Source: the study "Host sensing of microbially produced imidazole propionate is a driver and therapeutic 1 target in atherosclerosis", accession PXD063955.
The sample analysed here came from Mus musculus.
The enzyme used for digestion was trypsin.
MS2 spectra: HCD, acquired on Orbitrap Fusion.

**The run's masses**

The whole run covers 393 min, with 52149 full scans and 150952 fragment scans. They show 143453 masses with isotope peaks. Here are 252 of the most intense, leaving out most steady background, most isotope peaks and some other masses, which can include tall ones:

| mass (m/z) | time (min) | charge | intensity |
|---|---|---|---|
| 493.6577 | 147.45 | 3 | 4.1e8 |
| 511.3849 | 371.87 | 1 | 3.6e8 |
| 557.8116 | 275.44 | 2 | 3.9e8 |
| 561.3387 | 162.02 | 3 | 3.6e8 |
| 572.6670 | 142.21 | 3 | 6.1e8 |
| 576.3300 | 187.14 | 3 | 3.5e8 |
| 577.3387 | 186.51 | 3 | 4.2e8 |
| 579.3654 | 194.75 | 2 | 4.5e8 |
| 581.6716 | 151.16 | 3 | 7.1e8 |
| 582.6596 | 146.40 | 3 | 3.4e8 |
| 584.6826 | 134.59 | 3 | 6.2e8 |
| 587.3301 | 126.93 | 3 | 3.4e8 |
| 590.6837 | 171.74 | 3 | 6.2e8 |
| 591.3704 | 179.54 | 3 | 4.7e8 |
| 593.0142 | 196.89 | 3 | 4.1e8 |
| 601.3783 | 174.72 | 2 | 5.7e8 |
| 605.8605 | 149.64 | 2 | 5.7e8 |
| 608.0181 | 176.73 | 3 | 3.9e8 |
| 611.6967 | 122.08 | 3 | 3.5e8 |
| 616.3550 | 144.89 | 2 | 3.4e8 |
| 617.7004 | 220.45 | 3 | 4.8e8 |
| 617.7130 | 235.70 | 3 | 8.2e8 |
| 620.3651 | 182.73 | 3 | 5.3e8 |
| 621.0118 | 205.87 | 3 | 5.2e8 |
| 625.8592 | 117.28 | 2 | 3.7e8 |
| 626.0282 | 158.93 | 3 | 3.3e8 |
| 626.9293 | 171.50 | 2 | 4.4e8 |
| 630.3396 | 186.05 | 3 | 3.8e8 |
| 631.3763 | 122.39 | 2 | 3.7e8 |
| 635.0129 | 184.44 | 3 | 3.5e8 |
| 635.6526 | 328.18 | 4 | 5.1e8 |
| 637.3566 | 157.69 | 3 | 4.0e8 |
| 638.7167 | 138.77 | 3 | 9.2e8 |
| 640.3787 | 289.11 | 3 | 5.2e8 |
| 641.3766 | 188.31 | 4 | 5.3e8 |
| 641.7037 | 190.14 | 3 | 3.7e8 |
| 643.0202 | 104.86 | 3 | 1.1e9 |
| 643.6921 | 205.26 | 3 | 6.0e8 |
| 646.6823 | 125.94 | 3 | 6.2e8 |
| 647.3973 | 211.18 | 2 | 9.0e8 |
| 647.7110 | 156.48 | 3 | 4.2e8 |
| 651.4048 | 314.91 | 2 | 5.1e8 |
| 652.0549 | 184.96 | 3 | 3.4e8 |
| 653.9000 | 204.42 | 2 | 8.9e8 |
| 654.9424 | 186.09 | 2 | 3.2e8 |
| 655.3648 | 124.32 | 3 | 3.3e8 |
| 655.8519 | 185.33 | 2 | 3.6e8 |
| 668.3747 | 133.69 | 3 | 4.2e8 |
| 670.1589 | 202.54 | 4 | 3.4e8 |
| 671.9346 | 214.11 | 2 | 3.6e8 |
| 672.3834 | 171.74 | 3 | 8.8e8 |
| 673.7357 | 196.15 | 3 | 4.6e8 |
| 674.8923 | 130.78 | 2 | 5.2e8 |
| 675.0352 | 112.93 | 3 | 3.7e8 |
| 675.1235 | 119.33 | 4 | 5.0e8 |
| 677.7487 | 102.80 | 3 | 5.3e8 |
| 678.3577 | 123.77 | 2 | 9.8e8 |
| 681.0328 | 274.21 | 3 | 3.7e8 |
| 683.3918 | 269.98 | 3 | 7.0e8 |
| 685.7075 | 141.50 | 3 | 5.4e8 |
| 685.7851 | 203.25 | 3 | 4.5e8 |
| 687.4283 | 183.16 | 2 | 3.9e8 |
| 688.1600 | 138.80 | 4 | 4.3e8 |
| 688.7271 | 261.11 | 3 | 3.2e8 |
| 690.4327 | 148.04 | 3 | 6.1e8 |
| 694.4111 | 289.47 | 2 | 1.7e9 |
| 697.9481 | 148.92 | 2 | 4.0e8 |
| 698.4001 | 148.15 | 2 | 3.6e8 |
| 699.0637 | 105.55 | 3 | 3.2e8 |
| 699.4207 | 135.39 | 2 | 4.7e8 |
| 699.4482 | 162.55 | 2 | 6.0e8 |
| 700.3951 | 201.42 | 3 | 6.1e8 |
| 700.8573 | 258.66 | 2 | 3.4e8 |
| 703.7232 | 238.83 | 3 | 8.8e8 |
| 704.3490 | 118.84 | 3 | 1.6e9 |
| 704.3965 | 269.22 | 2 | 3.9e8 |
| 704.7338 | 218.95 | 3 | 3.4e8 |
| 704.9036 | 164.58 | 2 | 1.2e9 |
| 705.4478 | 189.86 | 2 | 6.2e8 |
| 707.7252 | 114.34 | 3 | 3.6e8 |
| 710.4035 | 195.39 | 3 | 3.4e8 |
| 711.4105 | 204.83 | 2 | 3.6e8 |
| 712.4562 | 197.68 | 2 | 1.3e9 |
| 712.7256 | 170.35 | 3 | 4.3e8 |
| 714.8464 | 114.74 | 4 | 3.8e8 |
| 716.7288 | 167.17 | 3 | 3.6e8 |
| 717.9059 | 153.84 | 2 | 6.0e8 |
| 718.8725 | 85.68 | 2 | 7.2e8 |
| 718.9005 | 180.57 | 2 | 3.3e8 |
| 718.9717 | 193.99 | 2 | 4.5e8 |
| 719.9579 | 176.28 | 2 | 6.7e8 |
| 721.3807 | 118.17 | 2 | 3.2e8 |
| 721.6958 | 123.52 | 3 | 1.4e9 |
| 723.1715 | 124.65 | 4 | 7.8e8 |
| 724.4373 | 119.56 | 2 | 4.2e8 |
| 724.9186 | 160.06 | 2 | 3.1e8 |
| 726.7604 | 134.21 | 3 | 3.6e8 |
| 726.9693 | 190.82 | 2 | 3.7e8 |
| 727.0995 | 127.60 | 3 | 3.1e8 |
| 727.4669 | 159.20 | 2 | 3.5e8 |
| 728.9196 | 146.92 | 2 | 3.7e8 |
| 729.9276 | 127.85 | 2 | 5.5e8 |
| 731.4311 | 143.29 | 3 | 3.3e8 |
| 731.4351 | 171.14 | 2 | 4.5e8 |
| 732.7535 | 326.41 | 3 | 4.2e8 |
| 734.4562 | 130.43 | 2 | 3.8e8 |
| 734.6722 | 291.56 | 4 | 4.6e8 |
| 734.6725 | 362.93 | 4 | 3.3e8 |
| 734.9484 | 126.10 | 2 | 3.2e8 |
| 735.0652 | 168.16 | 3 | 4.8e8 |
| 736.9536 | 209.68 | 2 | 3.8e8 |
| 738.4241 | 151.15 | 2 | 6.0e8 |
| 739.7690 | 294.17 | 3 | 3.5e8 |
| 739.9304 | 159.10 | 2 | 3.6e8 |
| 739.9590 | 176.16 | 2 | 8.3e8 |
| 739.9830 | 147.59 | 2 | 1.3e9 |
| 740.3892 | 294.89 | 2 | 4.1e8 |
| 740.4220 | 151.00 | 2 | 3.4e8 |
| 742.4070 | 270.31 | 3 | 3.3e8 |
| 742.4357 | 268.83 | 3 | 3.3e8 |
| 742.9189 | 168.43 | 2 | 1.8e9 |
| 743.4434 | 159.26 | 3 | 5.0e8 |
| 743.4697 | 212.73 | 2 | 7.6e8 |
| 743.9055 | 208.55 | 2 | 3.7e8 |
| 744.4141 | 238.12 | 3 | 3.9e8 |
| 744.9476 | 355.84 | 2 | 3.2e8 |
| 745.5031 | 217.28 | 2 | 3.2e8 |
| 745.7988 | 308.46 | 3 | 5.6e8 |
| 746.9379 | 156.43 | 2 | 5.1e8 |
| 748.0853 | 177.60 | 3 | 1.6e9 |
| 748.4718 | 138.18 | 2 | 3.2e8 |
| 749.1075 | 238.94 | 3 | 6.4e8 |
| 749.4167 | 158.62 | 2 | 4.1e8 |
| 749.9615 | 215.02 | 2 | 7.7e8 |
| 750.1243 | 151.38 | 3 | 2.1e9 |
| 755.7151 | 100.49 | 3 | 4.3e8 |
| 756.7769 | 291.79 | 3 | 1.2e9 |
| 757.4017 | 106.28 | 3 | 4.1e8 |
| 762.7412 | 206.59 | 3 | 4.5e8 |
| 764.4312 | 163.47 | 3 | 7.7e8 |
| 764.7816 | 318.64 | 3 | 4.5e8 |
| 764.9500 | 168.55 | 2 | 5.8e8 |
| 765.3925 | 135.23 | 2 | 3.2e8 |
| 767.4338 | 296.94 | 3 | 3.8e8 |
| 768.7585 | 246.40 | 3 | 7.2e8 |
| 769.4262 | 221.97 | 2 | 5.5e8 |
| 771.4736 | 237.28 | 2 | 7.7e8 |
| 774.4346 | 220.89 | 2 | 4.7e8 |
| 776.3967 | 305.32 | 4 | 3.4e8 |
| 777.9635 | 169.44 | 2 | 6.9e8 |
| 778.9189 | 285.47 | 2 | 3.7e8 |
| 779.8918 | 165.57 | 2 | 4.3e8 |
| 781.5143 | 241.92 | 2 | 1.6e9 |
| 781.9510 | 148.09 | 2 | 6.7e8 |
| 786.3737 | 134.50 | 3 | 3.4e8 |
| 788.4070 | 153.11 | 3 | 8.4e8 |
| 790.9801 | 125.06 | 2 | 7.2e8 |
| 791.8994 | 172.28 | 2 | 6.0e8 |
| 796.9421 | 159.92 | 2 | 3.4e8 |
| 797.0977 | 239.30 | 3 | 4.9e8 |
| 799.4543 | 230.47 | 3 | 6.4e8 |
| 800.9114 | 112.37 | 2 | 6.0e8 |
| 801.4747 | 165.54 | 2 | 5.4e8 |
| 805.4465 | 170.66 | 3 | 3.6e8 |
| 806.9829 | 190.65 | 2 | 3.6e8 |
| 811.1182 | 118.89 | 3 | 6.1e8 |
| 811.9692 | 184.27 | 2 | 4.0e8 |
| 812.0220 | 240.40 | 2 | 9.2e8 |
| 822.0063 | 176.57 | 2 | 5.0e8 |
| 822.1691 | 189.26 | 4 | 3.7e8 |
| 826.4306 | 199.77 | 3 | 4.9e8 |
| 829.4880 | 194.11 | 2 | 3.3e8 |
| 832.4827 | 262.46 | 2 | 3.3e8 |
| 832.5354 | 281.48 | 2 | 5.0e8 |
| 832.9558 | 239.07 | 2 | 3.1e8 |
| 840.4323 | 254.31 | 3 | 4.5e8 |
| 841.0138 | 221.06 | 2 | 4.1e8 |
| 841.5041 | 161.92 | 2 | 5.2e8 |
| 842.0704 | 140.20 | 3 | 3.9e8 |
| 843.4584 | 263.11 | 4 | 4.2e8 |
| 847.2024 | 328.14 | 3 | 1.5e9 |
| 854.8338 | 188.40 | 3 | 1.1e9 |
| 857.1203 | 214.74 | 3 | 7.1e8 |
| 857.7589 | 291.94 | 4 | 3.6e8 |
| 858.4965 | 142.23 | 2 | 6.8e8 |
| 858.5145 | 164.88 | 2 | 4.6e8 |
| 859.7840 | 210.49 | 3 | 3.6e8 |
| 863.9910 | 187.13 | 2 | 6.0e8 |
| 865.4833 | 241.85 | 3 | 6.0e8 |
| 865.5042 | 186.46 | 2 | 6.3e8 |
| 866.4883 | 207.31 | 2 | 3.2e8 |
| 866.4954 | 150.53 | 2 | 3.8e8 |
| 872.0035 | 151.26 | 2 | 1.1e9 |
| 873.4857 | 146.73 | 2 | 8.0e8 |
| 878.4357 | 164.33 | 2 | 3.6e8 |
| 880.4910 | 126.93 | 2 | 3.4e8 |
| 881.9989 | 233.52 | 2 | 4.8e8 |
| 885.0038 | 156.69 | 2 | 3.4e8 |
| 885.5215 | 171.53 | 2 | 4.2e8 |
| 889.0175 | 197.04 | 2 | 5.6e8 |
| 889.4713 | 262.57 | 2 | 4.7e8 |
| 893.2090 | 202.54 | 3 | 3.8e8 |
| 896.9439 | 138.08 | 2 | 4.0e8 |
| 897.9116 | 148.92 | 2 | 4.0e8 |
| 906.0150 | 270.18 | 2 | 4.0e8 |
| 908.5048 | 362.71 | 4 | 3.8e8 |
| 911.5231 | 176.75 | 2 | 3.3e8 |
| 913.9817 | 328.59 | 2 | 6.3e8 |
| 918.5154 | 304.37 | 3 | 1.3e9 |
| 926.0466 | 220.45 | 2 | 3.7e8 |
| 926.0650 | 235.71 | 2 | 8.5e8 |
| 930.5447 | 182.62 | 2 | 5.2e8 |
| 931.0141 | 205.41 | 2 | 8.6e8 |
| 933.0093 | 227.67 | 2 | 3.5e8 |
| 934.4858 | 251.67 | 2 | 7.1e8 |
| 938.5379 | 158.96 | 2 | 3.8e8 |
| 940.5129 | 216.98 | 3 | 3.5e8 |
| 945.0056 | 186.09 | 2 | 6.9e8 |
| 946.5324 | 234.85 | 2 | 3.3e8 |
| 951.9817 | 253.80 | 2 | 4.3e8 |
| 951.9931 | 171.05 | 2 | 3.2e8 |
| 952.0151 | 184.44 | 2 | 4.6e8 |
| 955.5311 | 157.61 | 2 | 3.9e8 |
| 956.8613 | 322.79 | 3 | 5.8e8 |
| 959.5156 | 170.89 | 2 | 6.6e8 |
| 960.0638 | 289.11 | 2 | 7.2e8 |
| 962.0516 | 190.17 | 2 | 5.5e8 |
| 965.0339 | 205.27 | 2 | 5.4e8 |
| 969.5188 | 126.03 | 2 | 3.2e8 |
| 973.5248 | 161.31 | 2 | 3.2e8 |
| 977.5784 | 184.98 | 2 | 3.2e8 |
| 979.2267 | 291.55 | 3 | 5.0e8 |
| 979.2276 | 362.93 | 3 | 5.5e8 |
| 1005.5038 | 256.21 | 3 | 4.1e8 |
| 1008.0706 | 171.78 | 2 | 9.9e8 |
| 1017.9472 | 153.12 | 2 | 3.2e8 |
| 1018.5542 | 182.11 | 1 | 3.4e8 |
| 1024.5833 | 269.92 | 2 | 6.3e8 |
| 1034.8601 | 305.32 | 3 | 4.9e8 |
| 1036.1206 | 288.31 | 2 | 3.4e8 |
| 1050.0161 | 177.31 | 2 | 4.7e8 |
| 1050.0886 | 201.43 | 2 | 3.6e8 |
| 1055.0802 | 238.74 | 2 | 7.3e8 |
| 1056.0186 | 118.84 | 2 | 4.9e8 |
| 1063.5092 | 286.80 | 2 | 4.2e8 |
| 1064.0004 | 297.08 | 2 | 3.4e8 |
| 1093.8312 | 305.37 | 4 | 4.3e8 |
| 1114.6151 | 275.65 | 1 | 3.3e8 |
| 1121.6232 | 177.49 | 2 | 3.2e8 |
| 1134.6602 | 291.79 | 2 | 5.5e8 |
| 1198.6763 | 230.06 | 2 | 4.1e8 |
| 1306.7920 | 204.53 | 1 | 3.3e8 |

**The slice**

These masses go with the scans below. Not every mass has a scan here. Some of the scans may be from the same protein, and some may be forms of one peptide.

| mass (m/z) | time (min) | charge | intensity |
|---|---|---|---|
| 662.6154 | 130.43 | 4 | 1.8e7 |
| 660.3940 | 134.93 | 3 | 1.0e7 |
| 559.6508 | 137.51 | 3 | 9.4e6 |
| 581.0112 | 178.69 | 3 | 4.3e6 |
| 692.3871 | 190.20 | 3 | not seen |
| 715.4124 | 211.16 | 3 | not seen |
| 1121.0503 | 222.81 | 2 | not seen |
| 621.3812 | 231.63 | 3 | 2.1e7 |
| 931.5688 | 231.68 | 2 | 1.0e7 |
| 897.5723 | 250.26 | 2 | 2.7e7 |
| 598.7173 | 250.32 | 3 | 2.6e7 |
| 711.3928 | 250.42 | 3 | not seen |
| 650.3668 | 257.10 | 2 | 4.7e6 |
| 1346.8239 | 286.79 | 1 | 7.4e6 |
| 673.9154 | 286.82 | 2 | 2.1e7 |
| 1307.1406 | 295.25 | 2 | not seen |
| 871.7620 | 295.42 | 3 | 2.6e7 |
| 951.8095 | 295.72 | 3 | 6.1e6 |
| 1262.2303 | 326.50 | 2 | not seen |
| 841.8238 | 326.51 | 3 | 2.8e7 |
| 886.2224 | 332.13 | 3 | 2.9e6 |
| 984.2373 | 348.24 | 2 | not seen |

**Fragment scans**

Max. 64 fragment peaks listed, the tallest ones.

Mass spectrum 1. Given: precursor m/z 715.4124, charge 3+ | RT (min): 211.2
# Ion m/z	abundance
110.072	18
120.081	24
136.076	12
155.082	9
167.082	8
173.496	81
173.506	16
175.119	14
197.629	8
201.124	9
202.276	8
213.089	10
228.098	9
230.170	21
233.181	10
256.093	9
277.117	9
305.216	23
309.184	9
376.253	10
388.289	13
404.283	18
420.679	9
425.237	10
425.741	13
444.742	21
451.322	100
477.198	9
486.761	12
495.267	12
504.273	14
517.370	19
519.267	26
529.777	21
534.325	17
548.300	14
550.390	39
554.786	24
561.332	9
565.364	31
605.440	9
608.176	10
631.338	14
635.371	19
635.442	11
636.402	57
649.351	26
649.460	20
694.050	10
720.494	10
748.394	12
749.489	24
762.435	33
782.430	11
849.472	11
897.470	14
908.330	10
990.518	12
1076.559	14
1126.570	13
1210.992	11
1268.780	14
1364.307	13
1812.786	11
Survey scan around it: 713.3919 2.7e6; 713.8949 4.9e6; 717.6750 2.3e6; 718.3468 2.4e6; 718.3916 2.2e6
Peptide: [TMTpro]-GTATFDGTAIANAVVK[TMTpro]
How sure: very high, 99%
Assigned peaks:
ion	m/z
y1	451.322
y2	550.390
y3	649.460
y4	720.494
b3	534.325
b4	635.371
b5	782.430
b6	897.470
b9	1126.570
immonium F	120.081
whole tag	305.216
Apparently also in the isolation window: [TMTpro]-AGDTLSGTC[Carbamidomethyl]LLIANK[TMTpro] [z=3] - b3 548.300, y2 565.364, y3 636.402, b4 649.351, y4 749.489, b5 762.435, b6 849.472

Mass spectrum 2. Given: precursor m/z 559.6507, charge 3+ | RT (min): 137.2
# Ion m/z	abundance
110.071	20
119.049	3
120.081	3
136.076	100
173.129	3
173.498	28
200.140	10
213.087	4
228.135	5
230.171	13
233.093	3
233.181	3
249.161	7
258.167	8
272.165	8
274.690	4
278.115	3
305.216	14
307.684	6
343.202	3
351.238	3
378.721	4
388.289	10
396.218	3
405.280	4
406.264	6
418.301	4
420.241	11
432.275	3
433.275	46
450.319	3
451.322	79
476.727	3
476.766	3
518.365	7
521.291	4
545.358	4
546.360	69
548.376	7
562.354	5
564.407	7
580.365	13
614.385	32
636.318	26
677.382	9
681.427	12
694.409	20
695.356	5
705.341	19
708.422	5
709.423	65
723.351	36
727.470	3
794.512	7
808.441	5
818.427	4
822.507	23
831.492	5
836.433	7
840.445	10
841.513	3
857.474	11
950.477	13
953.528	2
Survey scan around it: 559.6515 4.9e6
Peptide: [TMTpro]-DTDSINLYK[TMTpro]
How sure: very high, 99%
Assigned peaks:
ion	m/z
y1	451.322
y2	614.385
y3	727.470
y4	841.513
b1	420.241
b2	521.291
b3	636.318
b4	723.351
b5	836.433
b6	950.477
b4-18	705.341
b5-18	818.427
a4	695.356
a5	808.441
immonium Y	136.076
whole tag	305.216
Apparently also in the isolation window: [TMTpro]-QIYIYNEK[TMTpro] [z=3] - b2 546.360, y2 580.365, y3 694.409, b3 709.423, b4 822.507, y4 857.474

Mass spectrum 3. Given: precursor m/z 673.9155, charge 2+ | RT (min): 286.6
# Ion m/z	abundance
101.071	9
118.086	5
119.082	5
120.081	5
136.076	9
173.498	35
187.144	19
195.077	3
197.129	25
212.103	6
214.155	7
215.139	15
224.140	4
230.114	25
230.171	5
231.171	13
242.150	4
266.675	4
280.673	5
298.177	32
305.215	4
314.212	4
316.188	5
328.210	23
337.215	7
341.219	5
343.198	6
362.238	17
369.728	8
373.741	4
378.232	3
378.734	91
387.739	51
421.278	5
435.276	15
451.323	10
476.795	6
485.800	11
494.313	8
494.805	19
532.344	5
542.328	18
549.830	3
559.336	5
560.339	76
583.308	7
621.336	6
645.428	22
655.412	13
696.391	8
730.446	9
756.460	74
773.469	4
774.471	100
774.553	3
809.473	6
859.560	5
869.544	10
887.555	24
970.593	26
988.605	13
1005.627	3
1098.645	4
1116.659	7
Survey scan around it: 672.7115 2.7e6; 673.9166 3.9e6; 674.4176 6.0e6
Peptide: [TMTpro]-GPTITLTQIV
How sure: very high, 99%
Assigned peaks:
ion	m/z
y1	118.086
y2	231.171
b1	362.238
b3	560.339
b5	774.471
b6	887.555
b7	988.605
b8	1116.659
y3-18	341.219
b3-18	542.328
b4-18	655.412
b5-18	756.460
b6-18	869.544
b7-18	970.593
b8-18	1098.645
a3	532.344
a6	859.560
internal TI-28	187.144
internal TI-18	197.129
internal TQ-18	212.103
internal QI-28	214.155
internal TI	215.139
internal TQ	230.114
internal QI	242.150
internal TIT-18	298.177
internal TIT	316.188
internal LTQ	343.198
immonium Q	101.071
whole tag	305.215

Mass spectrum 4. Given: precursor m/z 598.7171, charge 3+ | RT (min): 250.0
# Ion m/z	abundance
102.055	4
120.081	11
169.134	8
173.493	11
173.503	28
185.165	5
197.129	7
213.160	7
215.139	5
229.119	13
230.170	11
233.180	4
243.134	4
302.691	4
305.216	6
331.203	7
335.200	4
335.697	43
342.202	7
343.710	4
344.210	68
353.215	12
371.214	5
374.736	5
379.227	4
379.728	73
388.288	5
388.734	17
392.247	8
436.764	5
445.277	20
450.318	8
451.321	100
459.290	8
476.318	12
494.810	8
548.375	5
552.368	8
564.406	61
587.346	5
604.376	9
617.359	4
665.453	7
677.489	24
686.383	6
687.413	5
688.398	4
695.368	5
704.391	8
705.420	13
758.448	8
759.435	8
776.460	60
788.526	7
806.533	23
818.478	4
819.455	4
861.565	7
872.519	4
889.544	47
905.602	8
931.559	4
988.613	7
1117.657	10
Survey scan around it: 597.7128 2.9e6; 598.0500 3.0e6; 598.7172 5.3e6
Peptide: [TMTpro]-LNMILVQ[Deamidated]ILK[TMTpro]
How sure: very high, 99%
Assigned peaks:
ion	m/z
y1	451.321
y2	564.406
y3	677.489
y4	806.533
y5	905.602
b4	776.460
b5	889.544
b6	988.613
b7	1117.657
y4-18	788.526
b4-17	759.435
b5-17	872.519
internal LVQ[Deamidated]	342.202
whole tag	305.216

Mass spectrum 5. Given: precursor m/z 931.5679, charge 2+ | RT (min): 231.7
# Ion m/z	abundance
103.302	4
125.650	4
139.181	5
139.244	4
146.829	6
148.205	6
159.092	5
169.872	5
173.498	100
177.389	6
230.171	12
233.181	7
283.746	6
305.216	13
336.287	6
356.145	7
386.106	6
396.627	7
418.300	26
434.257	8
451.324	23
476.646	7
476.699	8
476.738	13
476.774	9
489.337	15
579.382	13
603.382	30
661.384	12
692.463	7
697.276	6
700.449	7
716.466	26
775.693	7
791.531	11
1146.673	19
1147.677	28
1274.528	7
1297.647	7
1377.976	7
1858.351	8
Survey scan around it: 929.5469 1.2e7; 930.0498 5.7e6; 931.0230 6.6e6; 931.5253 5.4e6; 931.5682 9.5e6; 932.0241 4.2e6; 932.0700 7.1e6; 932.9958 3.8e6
Peptide: [TMTpro]-LANLPEEVIQK[TMTpro]
How sure: very high, 99%
Assigned peaks:
ion	m/z
y1	451.324
y2	579.382
y3	692.463
y4	791.531
y7	1146.673
b1	418.300
b2	489.337
b3	603.382
b4	716.466
internal PEE	356.145
whole tag	305.216

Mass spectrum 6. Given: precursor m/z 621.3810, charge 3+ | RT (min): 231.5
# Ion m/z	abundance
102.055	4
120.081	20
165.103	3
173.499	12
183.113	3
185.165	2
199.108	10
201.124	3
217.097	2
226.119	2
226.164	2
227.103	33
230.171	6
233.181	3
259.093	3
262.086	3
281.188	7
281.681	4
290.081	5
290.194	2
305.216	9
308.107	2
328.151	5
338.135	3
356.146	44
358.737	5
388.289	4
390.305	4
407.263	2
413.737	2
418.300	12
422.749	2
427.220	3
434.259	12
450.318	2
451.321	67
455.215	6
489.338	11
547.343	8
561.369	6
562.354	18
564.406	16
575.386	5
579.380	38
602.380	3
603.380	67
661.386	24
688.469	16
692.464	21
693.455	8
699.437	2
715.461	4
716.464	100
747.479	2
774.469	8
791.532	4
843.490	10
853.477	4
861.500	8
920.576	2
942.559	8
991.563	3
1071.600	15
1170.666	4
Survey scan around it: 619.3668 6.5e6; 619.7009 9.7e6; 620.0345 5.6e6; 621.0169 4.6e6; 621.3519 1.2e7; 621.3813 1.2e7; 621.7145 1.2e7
The same neutral mass as scan 5, at another charge and at about the same time. Recurring here: that scan's b1, b2, b3, b4, y1, y2, y3 and y4.
Peptide: [TMTpro]-LANLPEEVIQK[TMTpro]
How sure: very high, 99%
Assigned peaks:
ion	m/z
y1	451.321
y1^2+	226.164
y2	579.380
y2^2+	290.194
y3	692.464
y4	791.532
y5	920.576
b1	418.300
b2	489.338
b3	603.380
b4	716.464
b6	942.559
b7	1071.600
b8	1170.666
y2-18	561.369
y2-17	562.354
y2-17^2+	281.681
b4-17	699.437
a1	390.305
a3	575.386
a4	688.469
internal PE-28	199.108
internal PE	227.103
internal EE	259.093
internal PEE-18	338.135
internal PEE	356.146
internal PEEV	455.215
immonium E	102.055
whole tag	305.216

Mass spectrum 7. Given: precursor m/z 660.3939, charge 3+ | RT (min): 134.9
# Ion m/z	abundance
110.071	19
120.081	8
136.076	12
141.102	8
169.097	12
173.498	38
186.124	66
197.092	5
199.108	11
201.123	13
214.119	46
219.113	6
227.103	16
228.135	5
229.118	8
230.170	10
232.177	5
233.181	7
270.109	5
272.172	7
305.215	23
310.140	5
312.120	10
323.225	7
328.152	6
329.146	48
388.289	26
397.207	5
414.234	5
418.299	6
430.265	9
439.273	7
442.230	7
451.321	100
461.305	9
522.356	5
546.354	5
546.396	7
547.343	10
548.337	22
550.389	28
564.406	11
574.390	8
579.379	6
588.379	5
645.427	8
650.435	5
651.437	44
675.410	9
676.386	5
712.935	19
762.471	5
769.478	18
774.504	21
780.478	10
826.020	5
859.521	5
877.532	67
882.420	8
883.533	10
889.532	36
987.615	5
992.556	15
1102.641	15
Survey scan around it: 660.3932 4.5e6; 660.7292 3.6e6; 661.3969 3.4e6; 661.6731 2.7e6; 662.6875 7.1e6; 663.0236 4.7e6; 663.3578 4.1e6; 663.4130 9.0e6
Peptide: NVDILK[TMTpro]DPETVK[TMTpro]
How sure: very high, 99%
Assigned peaks:
ion	m/z
y1	451.321
y2	550.389
y3	651.437
y4	780.478
y5	877.532
y5^2+	439.273
y6	992.556
y7^2+	712.935
y8^2+	769.478
y9^2+	826.020
y10^2+	883.533
b2	214.119
b3	329.146
b4	442.230
b6	987.615
b7	1102.641
y4-18	762.471
y5-18	859.521
y5-18^2+	430.265
b2-17	197.092
b3-17	312.120
a2	186.124
a4	414.234
internal PE-28	199.108
internal TV	201.123
internal PE	227.103
internal DI	229.118
internal PET-18	310.140
internal PET	328.152
internal LK[TMTpro]	546.396
internal K[TMTpro]D	548.337
internal DILK[TMTpro]	774.504
whole tag	305.215

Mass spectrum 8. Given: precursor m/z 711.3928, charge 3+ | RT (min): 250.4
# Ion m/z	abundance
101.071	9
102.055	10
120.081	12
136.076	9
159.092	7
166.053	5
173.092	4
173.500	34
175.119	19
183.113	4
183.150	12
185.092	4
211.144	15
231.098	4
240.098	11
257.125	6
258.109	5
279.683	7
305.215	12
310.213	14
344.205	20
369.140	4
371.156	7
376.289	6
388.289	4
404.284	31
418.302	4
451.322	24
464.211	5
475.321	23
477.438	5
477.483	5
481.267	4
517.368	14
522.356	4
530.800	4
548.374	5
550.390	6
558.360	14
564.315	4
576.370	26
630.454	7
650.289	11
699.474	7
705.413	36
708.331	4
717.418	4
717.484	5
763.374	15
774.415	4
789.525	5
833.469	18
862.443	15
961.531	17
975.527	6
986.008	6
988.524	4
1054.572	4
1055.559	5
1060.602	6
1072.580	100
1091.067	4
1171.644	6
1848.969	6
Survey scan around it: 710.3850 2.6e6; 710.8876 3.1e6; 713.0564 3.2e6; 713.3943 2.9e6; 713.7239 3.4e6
Peptide: [TMTpro]-VATEQQVPLVLWSSDR
How sure: very high, 99%
Assigned peaks:
ion	m/z
y1	175.119
y4	464.211
y5	650.289
y6	763.374
y7	862.443
y8	975.527
y9	1072.580
y10	1171.644
b1	404.284
b2	475.321
b3	576.370
b4	705.413
b5	833.469
b6	961.531
b7	1060.602
y9-18	1054.572
y9-17	1055.559
b3-18	558.360
a1	376.289
a3	548.374
internal AT	173.092
internal PL-28	183.150
internal PL	211.144
internal TE	231.098
internal EQ-18	240.098
internal QQ	257.125
internal EQ	258.109
internal VPL	310.213
immonium Q	101.071
immonium E	102.055
immonium W	159.092
whole tag	305.215

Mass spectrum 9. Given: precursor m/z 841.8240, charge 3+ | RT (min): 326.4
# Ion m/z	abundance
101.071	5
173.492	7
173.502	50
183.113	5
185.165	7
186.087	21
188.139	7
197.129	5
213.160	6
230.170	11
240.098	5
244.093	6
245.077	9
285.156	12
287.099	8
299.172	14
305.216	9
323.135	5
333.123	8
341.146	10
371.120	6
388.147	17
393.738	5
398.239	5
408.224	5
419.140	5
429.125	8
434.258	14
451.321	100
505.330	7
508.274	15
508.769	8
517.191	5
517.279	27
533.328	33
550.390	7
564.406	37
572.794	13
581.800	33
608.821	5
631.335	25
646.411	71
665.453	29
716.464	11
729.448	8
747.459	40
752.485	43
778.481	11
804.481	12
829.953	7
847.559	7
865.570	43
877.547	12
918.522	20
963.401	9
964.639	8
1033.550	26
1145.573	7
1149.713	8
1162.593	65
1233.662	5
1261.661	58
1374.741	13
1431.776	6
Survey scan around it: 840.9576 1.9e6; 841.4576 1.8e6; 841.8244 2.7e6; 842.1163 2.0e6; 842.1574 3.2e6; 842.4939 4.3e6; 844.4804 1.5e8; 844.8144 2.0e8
Peptide: [TMTpro]-EVLTGNDEVIGQVLSTLK[TMTpro]
How sure: very high, 99%
Assigned peaks:
ion	m/z
y1	451.321
y2	564.406
y3	665.453
y4	752.485
y5	865.570
y6	964.639
y8	1149.713
b1	434.258
b2	533.328
b3	646.411
b4	747.459
b5	804.481
b6	918.522
b7	1033.550
b8	1162.593
b9	1261.661
b10	1374.741
b11	1431.776
y5-18	847.559
b4-18	729.448
b8-17	1145.573
a2	505.330
a9	1233.662
internal VL-28	185.165
internal GQ	186.087
internal VL	213.160
internal DE	245.077
internal GQV	285.156
internal GND	287.099
internal IGQ	299.172
internal TGND	388.147
internal VIGQ	398.239
immonium Q	101.071
whole tag	305.216

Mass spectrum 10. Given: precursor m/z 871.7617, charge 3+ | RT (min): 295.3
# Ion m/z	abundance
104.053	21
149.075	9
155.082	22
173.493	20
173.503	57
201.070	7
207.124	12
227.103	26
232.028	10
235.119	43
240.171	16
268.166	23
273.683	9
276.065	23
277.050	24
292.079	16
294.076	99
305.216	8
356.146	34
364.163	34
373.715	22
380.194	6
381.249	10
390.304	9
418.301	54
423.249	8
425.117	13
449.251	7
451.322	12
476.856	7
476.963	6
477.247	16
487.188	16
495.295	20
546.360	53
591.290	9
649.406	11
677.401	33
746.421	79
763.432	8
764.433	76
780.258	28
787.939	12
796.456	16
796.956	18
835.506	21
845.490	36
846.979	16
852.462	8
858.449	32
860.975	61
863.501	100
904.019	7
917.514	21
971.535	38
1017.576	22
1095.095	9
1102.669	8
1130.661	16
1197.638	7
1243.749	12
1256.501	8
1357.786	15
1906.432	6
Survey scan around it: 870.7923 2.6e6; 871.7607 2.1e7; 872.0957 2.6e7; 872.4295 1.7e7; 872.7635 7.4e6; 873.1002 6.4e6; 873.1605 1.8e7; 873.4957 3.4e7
Peptide: [TMTpro]-LQMSVPGILNPHEIPEEMC[Carbamidomethyl]D
How sure: very high, 99%
Assigned peaks:
ion	m/z
y2	294.076
y3	425.117
y6	780.258
y10	1256.501
b1	418.301
b2	546.360
b3	677.401
b4	764.433
b5	863.501
b7	1017.576
b8	1130.661
b9	1243.749
b10	1357.786
b12^2+	796.456
b13^2+	860.975
b14^2+	917.514
b17^2+	1095.095
y2-18	276.065
b4-18	746.421
b5-18	845.490
b12-17^2+	787.939
b13-17^2+	852.462
a1	390.304
a3	649.406
a5	835.506
a8	1102.669
internal PG	155.082
internal PH-28	207.124
internal PE	227.103
internal PH	235.119
internal PGI	268.166
internal MC[Carbamidomethyl]	292.079
internal PEE	356.146
internal PHE	364.163
internal HEI	380.194
internal PGIL	381.249
internal PHEI	477.247
internal PEEM	487.188
internal PGILN	495.295
immonium M	104.053
whole tag	305.216
b12^2+ M+1	796.956

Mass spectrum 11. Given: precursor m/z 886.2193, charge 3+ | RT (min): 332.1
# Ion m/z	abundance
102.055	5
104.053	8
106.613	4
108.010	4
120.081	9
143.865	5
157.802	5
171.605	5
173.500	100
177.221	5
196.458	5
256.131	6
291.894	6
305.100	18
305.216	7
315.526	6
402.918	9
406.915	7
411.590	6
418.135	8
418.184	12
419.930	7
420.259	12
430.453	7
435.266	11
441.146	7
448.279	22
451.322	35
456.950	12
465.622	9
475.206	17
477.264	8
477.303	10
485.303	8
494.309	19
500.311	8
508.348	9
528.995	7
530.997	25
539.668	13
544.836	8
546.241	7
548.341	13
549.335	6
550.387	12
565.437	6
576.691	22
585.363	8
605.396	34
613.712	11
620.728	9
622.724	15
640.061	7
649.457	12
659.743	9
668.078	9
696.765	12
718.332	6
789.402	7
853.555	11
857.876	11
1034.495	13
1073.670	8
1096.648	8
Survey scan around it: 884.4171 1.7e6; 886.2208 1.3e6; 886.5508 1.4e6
Peptide: unknown

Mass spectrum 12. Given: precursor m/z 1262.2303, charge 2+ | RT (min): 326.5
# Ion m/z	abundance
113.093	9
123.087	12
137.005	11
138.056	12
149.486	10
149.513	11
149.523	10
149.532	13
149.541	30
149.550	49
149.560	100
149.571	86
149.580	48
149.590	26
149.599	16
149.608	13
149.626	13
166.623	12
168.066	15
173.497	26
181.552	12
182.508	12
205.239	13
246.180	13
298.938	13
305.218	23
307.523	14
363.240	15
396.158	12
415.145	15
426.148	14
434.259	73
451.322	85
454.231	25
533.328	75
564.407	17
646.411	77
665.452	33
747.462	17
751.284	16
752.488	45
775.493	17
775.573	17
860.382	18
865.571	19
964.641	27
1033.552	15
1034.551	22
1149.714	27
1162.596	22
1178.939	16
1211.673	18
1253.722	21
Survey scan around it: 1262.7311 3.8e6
Same neutral mass as scan 9, at another charge and at about the same time. The peaks in common include scan 9's b8, y1, y2, y3, y4, y5, y6 and y8.
Peptide: [TMTpro]-EVLTGNDEVIGQVLSTLK[TMTpro]
How sure: very high, 99%
Assigned peaks:
ion	m/z
y1	451.322
y2	564.407
y3	665.452
y4	752.488
y5	865.571
y6	964.641
y8	1149.714
b1	434.259
b2	533.328
b3	646.411
b4	747.462
b7	1033.552
b8	1162.596
prec-17^2+	1253.722
whole tag	305.218

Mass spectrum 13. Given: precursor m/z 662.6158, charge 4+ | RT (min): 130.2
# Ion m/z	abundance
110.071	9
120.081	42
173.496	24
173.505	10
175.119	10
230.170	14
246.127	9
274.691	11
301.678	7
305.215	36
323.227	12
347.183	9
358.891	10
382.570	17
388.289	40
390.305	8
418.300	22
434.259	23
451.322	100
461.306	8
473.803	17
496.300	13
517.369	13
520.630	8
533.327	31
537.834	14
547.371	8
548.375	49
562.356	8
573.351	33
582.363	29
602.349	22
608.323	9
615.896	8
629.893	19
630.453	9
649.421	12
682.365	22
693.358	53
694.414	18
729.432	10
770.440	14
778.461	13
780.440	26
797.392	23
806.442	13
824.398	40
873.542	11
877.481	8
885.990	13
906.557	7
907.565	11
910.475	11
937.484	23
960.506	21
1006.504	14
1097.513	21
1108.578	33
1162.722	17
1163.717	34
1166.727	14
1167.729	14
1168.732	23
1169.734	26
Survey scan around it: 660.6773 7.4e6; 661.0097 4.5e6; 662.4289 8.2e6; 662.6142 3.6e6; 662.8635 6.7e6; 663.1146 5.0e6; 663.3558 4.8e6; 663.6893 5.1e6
Peptide: [TMTpro]-EVC[Carbamidomethyl]LATEK[TMTpro]PTIN[Deamidated]GEAIHR
How sure: very high, 99%
Assigned peaks:
ion	m/z
y1	175.119
y4	496.300
y6	682.365
y7	797.392
y8	910.475
y10	1108.578
y13^2+	885.990
b1	434.259
b2	533.327
b3	693.358
b4	806.442
b5	877.481
b8^2+	770.440
y5-17	608.323
immonium H	110.071
whole tag	305.215

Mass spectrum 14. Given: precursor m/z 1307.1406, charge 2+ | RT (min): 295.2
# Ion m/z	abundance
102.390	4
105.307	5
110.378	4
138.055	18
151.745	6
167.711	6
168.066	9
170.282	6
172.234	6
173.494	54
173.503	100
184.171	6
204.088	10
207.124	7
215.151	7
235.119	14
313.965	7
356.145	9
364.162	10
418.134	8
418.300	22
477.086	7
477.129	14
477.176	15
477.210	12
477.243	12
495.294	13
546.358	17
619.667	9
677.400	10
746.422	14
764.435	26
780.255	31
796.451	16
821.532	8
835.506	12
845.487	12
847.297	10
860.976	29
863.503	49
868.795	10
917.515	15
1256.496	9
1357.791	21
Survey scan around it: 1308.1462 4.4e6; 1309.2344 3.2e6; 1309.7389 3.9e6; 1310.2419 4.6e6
Same neutral mass as scan 10, in a different charge state and at about the same time. Recurring here: scan 10's b4, b5, b10, b12^2+, b13^2+, b14^2+, y6 and y10.
Peptide: [TMTpro]-LQMSVPGILNPHEIPEEMC[Carbamidomethyl]D
How sure: high, 90%
Assigned peaks:
ion	m/z
y6	780.255
y10	1256.496
b1	418.300
b2	546.358
b3	677.400
b4	764.435
b5	863.503
b10	1357.791
b12^2+	796.451
b13^2+	860.976
b14^2+	917.515
b4-18	746.422
b5-18	845.487
a5	835.506
internal PEE	356.145
internal PHE	364.162
internal PHEI	477.243
internal PGILN	495.294

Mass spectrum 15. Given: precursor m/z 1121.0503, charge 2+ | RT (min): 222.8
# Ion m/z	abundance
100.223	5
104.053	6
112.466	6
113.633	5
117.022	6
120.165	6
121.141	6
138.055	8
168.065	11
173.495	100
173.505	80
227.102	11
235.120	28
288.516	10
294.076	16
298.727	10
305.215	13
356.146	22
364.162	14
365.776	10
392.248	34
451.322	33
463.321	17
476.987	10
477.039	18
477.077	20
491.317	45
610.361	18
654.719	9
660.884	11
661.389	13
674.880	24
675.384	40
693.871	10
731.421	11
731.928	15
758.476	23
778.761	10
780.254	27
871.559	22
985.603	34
Against scan 10, the neutral mass is about 372.18 Da lighter. Shared peaks include that scan's y2 and y6. Shifted by that mass: scan 10's b4 to 392.248 (b1 here), b5 to 491.317 (b2 here), b8 to 758.476 (b5 here), b9 to 871.559 (b6 here), b10 to 985.603 (b7 here).
Peptide: [TMTpro]-SVPGILNPHEIPEEMC[Carbamidomethyl]D
How sure: very high, 99%
Assigned peaks:
ion	m/z
y2	294.076
y6	780.254
b1	392.248
b2	491.317
b5	758.476
b6	871.559
b7	985.603
b9^2+	610.361
b10^2+	674.880
b11^2+	731.421
a2	463.321
internal PEE	356.146
internal PHE	364.162
immonium M	104.053
whole tag	305.215
b11^2+ M+1	731.928

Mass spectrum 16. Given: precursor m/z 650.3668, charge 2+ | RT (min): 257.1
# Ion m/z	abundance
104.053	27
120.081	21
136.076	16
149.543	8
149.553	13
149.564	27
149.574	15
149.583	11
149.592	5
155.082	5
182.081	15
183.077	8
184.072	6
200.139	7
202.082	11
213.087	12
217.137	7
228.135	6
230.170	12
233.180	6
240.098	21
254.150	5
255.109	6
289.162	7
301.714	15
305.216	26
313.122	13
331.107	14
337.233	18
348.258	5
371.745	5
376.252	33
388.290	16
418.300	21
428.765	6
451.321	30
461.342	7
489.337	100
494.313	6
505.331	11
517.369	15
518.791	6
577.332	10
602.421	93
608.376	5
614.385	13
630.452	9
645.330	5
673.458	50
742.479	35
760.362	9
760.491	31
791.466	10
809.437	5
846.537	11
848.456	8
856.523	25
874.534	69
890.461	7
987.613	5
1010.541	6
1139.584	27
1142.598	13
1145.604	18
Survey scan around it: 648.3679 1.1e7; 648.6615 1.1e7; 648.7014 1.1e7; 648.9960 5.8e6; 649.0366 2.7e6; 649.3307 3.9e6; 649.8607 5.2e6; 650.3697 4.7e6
Peptide: [TMTpro]-AIIASNIMY
How sure: very high, 99%
Assigned peaks:
ion	m/z
y1	182.081
y2	313.122
b1	376.252
b2	489.337
b3	602.421
b4	673.458
b5	760.491
b6	874.534
b7	987.613
b5-18	742.479
b6-18	856.523
a1	348.258
a2	461.342
a6	846.537
internal SN-18	184.072
internal NI-28	200.139
internal SN	202.082
internal NI	228.135
immonium M	104.053
immonium Y	136.076
whole tag	305.216

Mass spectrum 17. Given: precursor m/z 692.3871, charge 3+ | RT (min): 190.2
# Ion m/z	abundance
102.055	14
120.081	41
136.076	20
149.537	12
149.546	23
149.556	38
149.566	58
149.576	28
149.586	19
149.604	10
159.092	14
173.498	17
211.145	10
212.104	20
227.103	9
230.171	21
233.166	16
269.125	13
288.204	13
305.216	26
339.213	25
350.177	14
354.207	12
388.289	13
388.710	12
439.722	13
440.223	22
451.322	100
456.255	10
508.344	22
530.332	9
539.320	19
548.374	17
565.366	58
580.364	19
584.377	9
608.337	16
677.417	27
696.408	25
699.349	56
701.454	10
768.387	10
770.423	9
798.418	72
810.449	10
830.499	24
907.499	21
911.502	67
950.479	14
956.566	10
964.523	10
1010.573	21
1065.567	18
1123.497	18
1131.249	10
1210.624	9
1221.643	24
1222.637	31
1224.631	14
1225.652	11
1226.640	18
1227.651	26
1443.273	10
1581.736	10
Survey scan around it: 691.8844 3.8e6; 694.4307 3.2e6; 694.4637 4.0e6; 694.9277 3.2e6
Peptide: [TMTpro]-AYC[Carbamidomethyl]VLVTGPNMGGK[TMTpro]
How sure: high, 90%
Assigned peaks:
ion	m/z
y1	451.322
y2	508.344
y3	565.366
y4	696.408
y5	810.449
y6	907.499
y7	964.523
y8	1065.567
b2	539.320
b3	699.349
b4	798.418
b5	911.502
b6	1010.573
a4	770.423
internal GPN	269.125
immonium Y	136.076
whole tag	305.216

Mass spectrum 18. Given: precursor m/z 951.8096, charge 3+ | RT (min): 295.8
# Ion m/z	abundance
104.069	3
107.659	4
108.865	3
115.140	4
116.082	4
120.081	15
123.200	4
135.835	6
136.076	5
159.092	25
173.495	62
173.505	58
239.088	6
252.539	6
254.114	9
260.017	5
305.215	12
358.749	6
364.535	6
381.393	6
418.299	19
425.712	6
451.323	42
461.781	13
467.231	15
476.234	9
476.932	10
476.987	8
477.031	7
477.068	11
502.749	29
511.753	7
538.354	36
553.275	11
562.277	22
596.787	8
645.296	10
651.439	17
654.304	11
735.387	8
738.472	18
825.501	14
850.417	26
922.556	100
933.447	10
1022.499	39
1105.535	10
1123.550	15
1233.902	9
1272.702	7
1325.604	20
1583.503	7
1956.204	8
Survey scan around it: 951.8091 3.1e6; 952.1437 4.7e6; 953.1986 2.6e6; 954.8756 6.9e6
Peptide: [TMTpro]-ISDDDTATSDFC[Carbamidomethyl]LWPSSLSK[TMTpro]
How sure: very high, 99%
Assigned peaks:
ion	m/z
y1	451.323
y2	538.354
y3	651.439
y4	738.472
y5	825.501
y6	922.556
y6^2+	461.781
b1	418.299
b4	735.387
b5	850.417
b7	1022.499
b8	1123.550
b10	1325.604
b6-18	933.447
b8-18	1105.535
immonium F	120.081
immonium W	159.092
whole tag	305.215

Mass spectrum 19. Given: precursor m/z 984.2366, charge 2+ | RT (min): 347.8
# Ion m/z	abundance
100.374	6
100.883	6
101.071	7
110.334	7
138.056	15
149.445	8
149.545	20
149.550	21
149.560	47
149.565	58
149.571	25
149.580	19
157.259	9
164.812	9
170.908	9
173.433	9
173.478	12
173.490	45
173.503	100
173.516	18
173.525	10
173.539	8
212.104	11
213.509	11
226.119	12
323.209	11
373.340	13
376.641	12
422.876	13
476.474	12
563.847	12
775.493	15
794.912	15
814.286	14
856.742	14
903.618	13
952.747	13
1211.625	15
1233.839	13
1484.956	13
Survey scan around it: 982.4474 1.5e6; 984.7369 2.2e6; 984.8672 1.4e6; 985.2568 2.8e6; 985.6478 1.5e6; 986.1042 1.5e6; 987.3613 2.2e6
Peptide: no peptide assigned

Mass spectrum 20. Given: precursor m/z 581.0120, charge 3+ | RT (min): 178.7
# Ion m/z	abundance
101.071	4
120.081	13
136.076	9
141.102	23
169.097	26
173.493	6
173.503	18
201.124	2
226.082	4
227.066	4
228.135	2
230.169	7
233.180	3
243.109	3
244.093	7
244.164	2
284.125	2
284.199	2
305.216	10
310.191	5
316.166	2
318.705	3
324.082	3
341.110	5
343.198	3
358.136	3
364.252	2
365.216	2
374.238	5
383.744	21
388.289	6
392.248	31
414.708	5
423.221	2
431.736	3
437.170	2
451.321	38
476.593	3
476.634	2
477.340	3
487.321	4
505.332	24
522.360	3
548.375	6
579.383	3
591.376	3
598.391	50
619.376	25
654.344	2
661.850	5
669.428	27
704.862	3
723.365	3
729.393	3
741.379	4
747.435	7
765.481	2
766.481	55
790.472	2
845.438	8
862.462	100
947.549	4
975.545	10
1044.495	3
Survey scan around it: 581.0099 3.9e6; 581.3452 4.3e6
Peptide: [TMTpro]-SLNQDIPAFK[TMTpro]
How sure: very high, 99%
Assigned peaks:
ion	m/z
y1	451.321
y2	598.391
y3	669.428
y4	766.481
y4^2+	383.744
b1	392.248
b2	505.332
b3	619.376
b4	747.435
b5	862.462
b6	975.545
b2-18	487.321
b5-17	845.438
a1	364.252
a2	477.340
a3	591.376
a6	947.549
internal PA-28	141.102
internal PA	169.097
internal LN	228.135
internal NQ	243.109
internal QD	244.093
internal PAF	316.166
internal NQD	358.136
immonium Q	101.071
immonium F	120.081
whole tag	305.216

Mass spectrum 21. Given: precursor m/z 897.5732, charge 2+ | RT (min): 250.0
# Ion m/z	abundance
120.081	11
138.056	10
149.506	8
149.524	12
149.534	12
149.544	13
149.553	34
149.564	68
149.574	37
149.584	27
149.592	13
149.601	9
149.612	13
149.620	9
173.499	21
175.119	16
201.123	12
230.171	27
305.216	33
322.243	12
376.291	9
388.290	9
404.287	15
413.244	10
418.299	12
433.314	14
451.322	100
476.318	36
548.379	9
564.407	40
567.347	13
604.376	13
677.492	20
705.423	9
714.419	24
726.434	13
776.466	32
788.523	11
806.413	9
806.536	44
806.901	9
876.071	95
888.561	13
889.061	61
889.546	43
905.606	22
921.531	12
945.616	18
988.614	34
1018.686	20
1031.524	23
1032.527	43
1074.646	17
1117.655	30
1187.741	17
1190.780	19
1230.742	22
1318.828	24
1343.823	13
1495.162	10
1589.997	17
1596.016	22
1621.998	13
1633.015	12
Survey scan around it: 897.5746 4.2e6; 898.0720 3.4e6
The same neutral mass as scan 4, at another charge and at about the same time. Shared peaks include that scan's b5, b6, b7, y1, y2, y3, y4 and y5.
Peptide: [TMTpro]-LNMILVQ[Deamidated]ILK[TMTpro]
How sure: very high, 99%
Assigned peaks:
ion	m/z
y1	451.322
y2	564.407
y3	677.492
y4	806.536
y5	905.606
y6	1018.686
b1	418.299
b4	776.466
b5	889.546
b6	988.614
b7	1117.655
b8	1230.742
b9	1343.823
y4-18	788.523
prec-18^2+	888.561
prec-17^2+	889.061
whole tag	305.216

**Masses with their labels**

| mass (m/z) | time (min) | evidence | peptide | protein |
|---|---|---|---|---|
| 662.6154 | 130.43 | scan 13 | [TMTpro]-EVC[Carbamidomethyl]LATEK[TMTpro]PTIN[Deamidated]GEAIHR | Msh6 |
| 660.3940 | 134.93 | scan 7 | NVDILK[TMTpro]DPETVK[TMTpro] | Xpo1 |
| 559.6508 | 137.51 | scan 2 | [TMTpro]-DTDSINLYK[TMTpro] | Xpo1 |
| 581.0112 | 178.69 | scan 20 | [TMTpro]-SLNQDIPAFK[TMTpro] | Xpo1 |
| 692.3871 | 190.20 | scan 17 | [TMTpro]-AYC[Carbamidomethyl]VLVTGPNMGGK[TMTpro] | Msh6 |
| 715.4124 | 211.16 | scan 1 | [TMTpro]-GTATFDGTAIANAVVK[TMTpro] | Msh6 |
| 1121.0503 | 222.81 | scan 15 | [TMTpro]-SVPGILNPHEIPEEMC[Carbamidomethyl]D | Xpo1 |
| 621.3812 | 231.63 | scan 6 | [TMTpro]-LANLPEEVIQK[TMTpro] | Msh6 |
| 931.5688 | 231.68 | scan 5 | [TMTpro]-LANLPEEVIQK[TMTpro] | Msh6 |
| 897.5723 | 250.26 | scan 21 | [TMTpro]-LNMILVQ[Deamidated]ILK[TMTpro] | Xpo1 |
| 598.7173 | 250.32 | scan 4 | [TMTpro]-LNMILVQ[Deamidated]ILK[TMTpro] | Xpo1 |
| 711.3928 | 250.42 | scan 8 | [TMTpro]-VATEQQVPLVLWSSDR | Atp6ap1 |
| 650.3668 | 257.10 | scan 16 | [TMTpro]-AIIASNIMY | Xpo1 |
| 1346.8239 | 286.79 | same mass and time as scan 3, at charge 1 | [TMTpro]-GPTITLTQIV | Atp6ap1 |
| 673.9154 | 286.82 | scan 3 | [TMTpro]-GPTITLTQIV | Atp6ap1 |
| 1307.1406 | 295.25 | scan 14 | [TMTpro]-LQMSVPGILNPHEIPEEMC[Carbamidomethyl]D | Xpo1 |
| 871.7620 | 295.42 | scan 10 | [TMTpro]-LQMSVPGILNPHEIPEEMC[Carbamidomethyl]D | Xpo1 |
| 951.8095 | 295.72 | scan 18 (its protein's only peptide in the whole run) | [TMTpro]-ISDDDTATSDFC[Carbamidomethyl]LWPSSLSK[TMTpro] | Runx2 (rests on one peptide) |
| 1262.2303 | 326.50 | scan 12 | [TMTpro]-EVLTGNDEVIGQVLSTLK[TMTpro] | Atp6ap1 |
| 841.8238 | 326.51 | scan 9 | [TMTpro]-EVLTGNDEVIGQVLSTLK[TMTpro] | Atp6ap1 |
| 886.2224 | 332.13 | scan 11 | unlabelled | - |
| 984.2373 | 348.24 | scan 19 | unlabelled | - |

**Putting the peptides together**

- Scans 1, 5, 6, 13 and 17: 4 peptides of DNA mismatch repair protein Msh6 (Msh6, P54276). These scans cover residues 1125-1138, 1216-1231, 1303-1313 and 1333-1350 of its 1358 residues.
- Scans 2, 4, 7, 10, 14, 15, 16, 20 and 21: 7 peptides of Exportin-1 (Xpo1, Q6P5F9). These scans cover residues 130-139, 447-455, 538-546, 675-686, 1003-1012 and 1052-1071 of its 1071 residues.
- Scans 3, 8, 9 and 12: 3 peptides of V-type proton ATPase subunit S1 (Atp6ap1, Q9R1Q9). These scans cover residues 33-48, 188-205 and 454-463 of its 463 residues.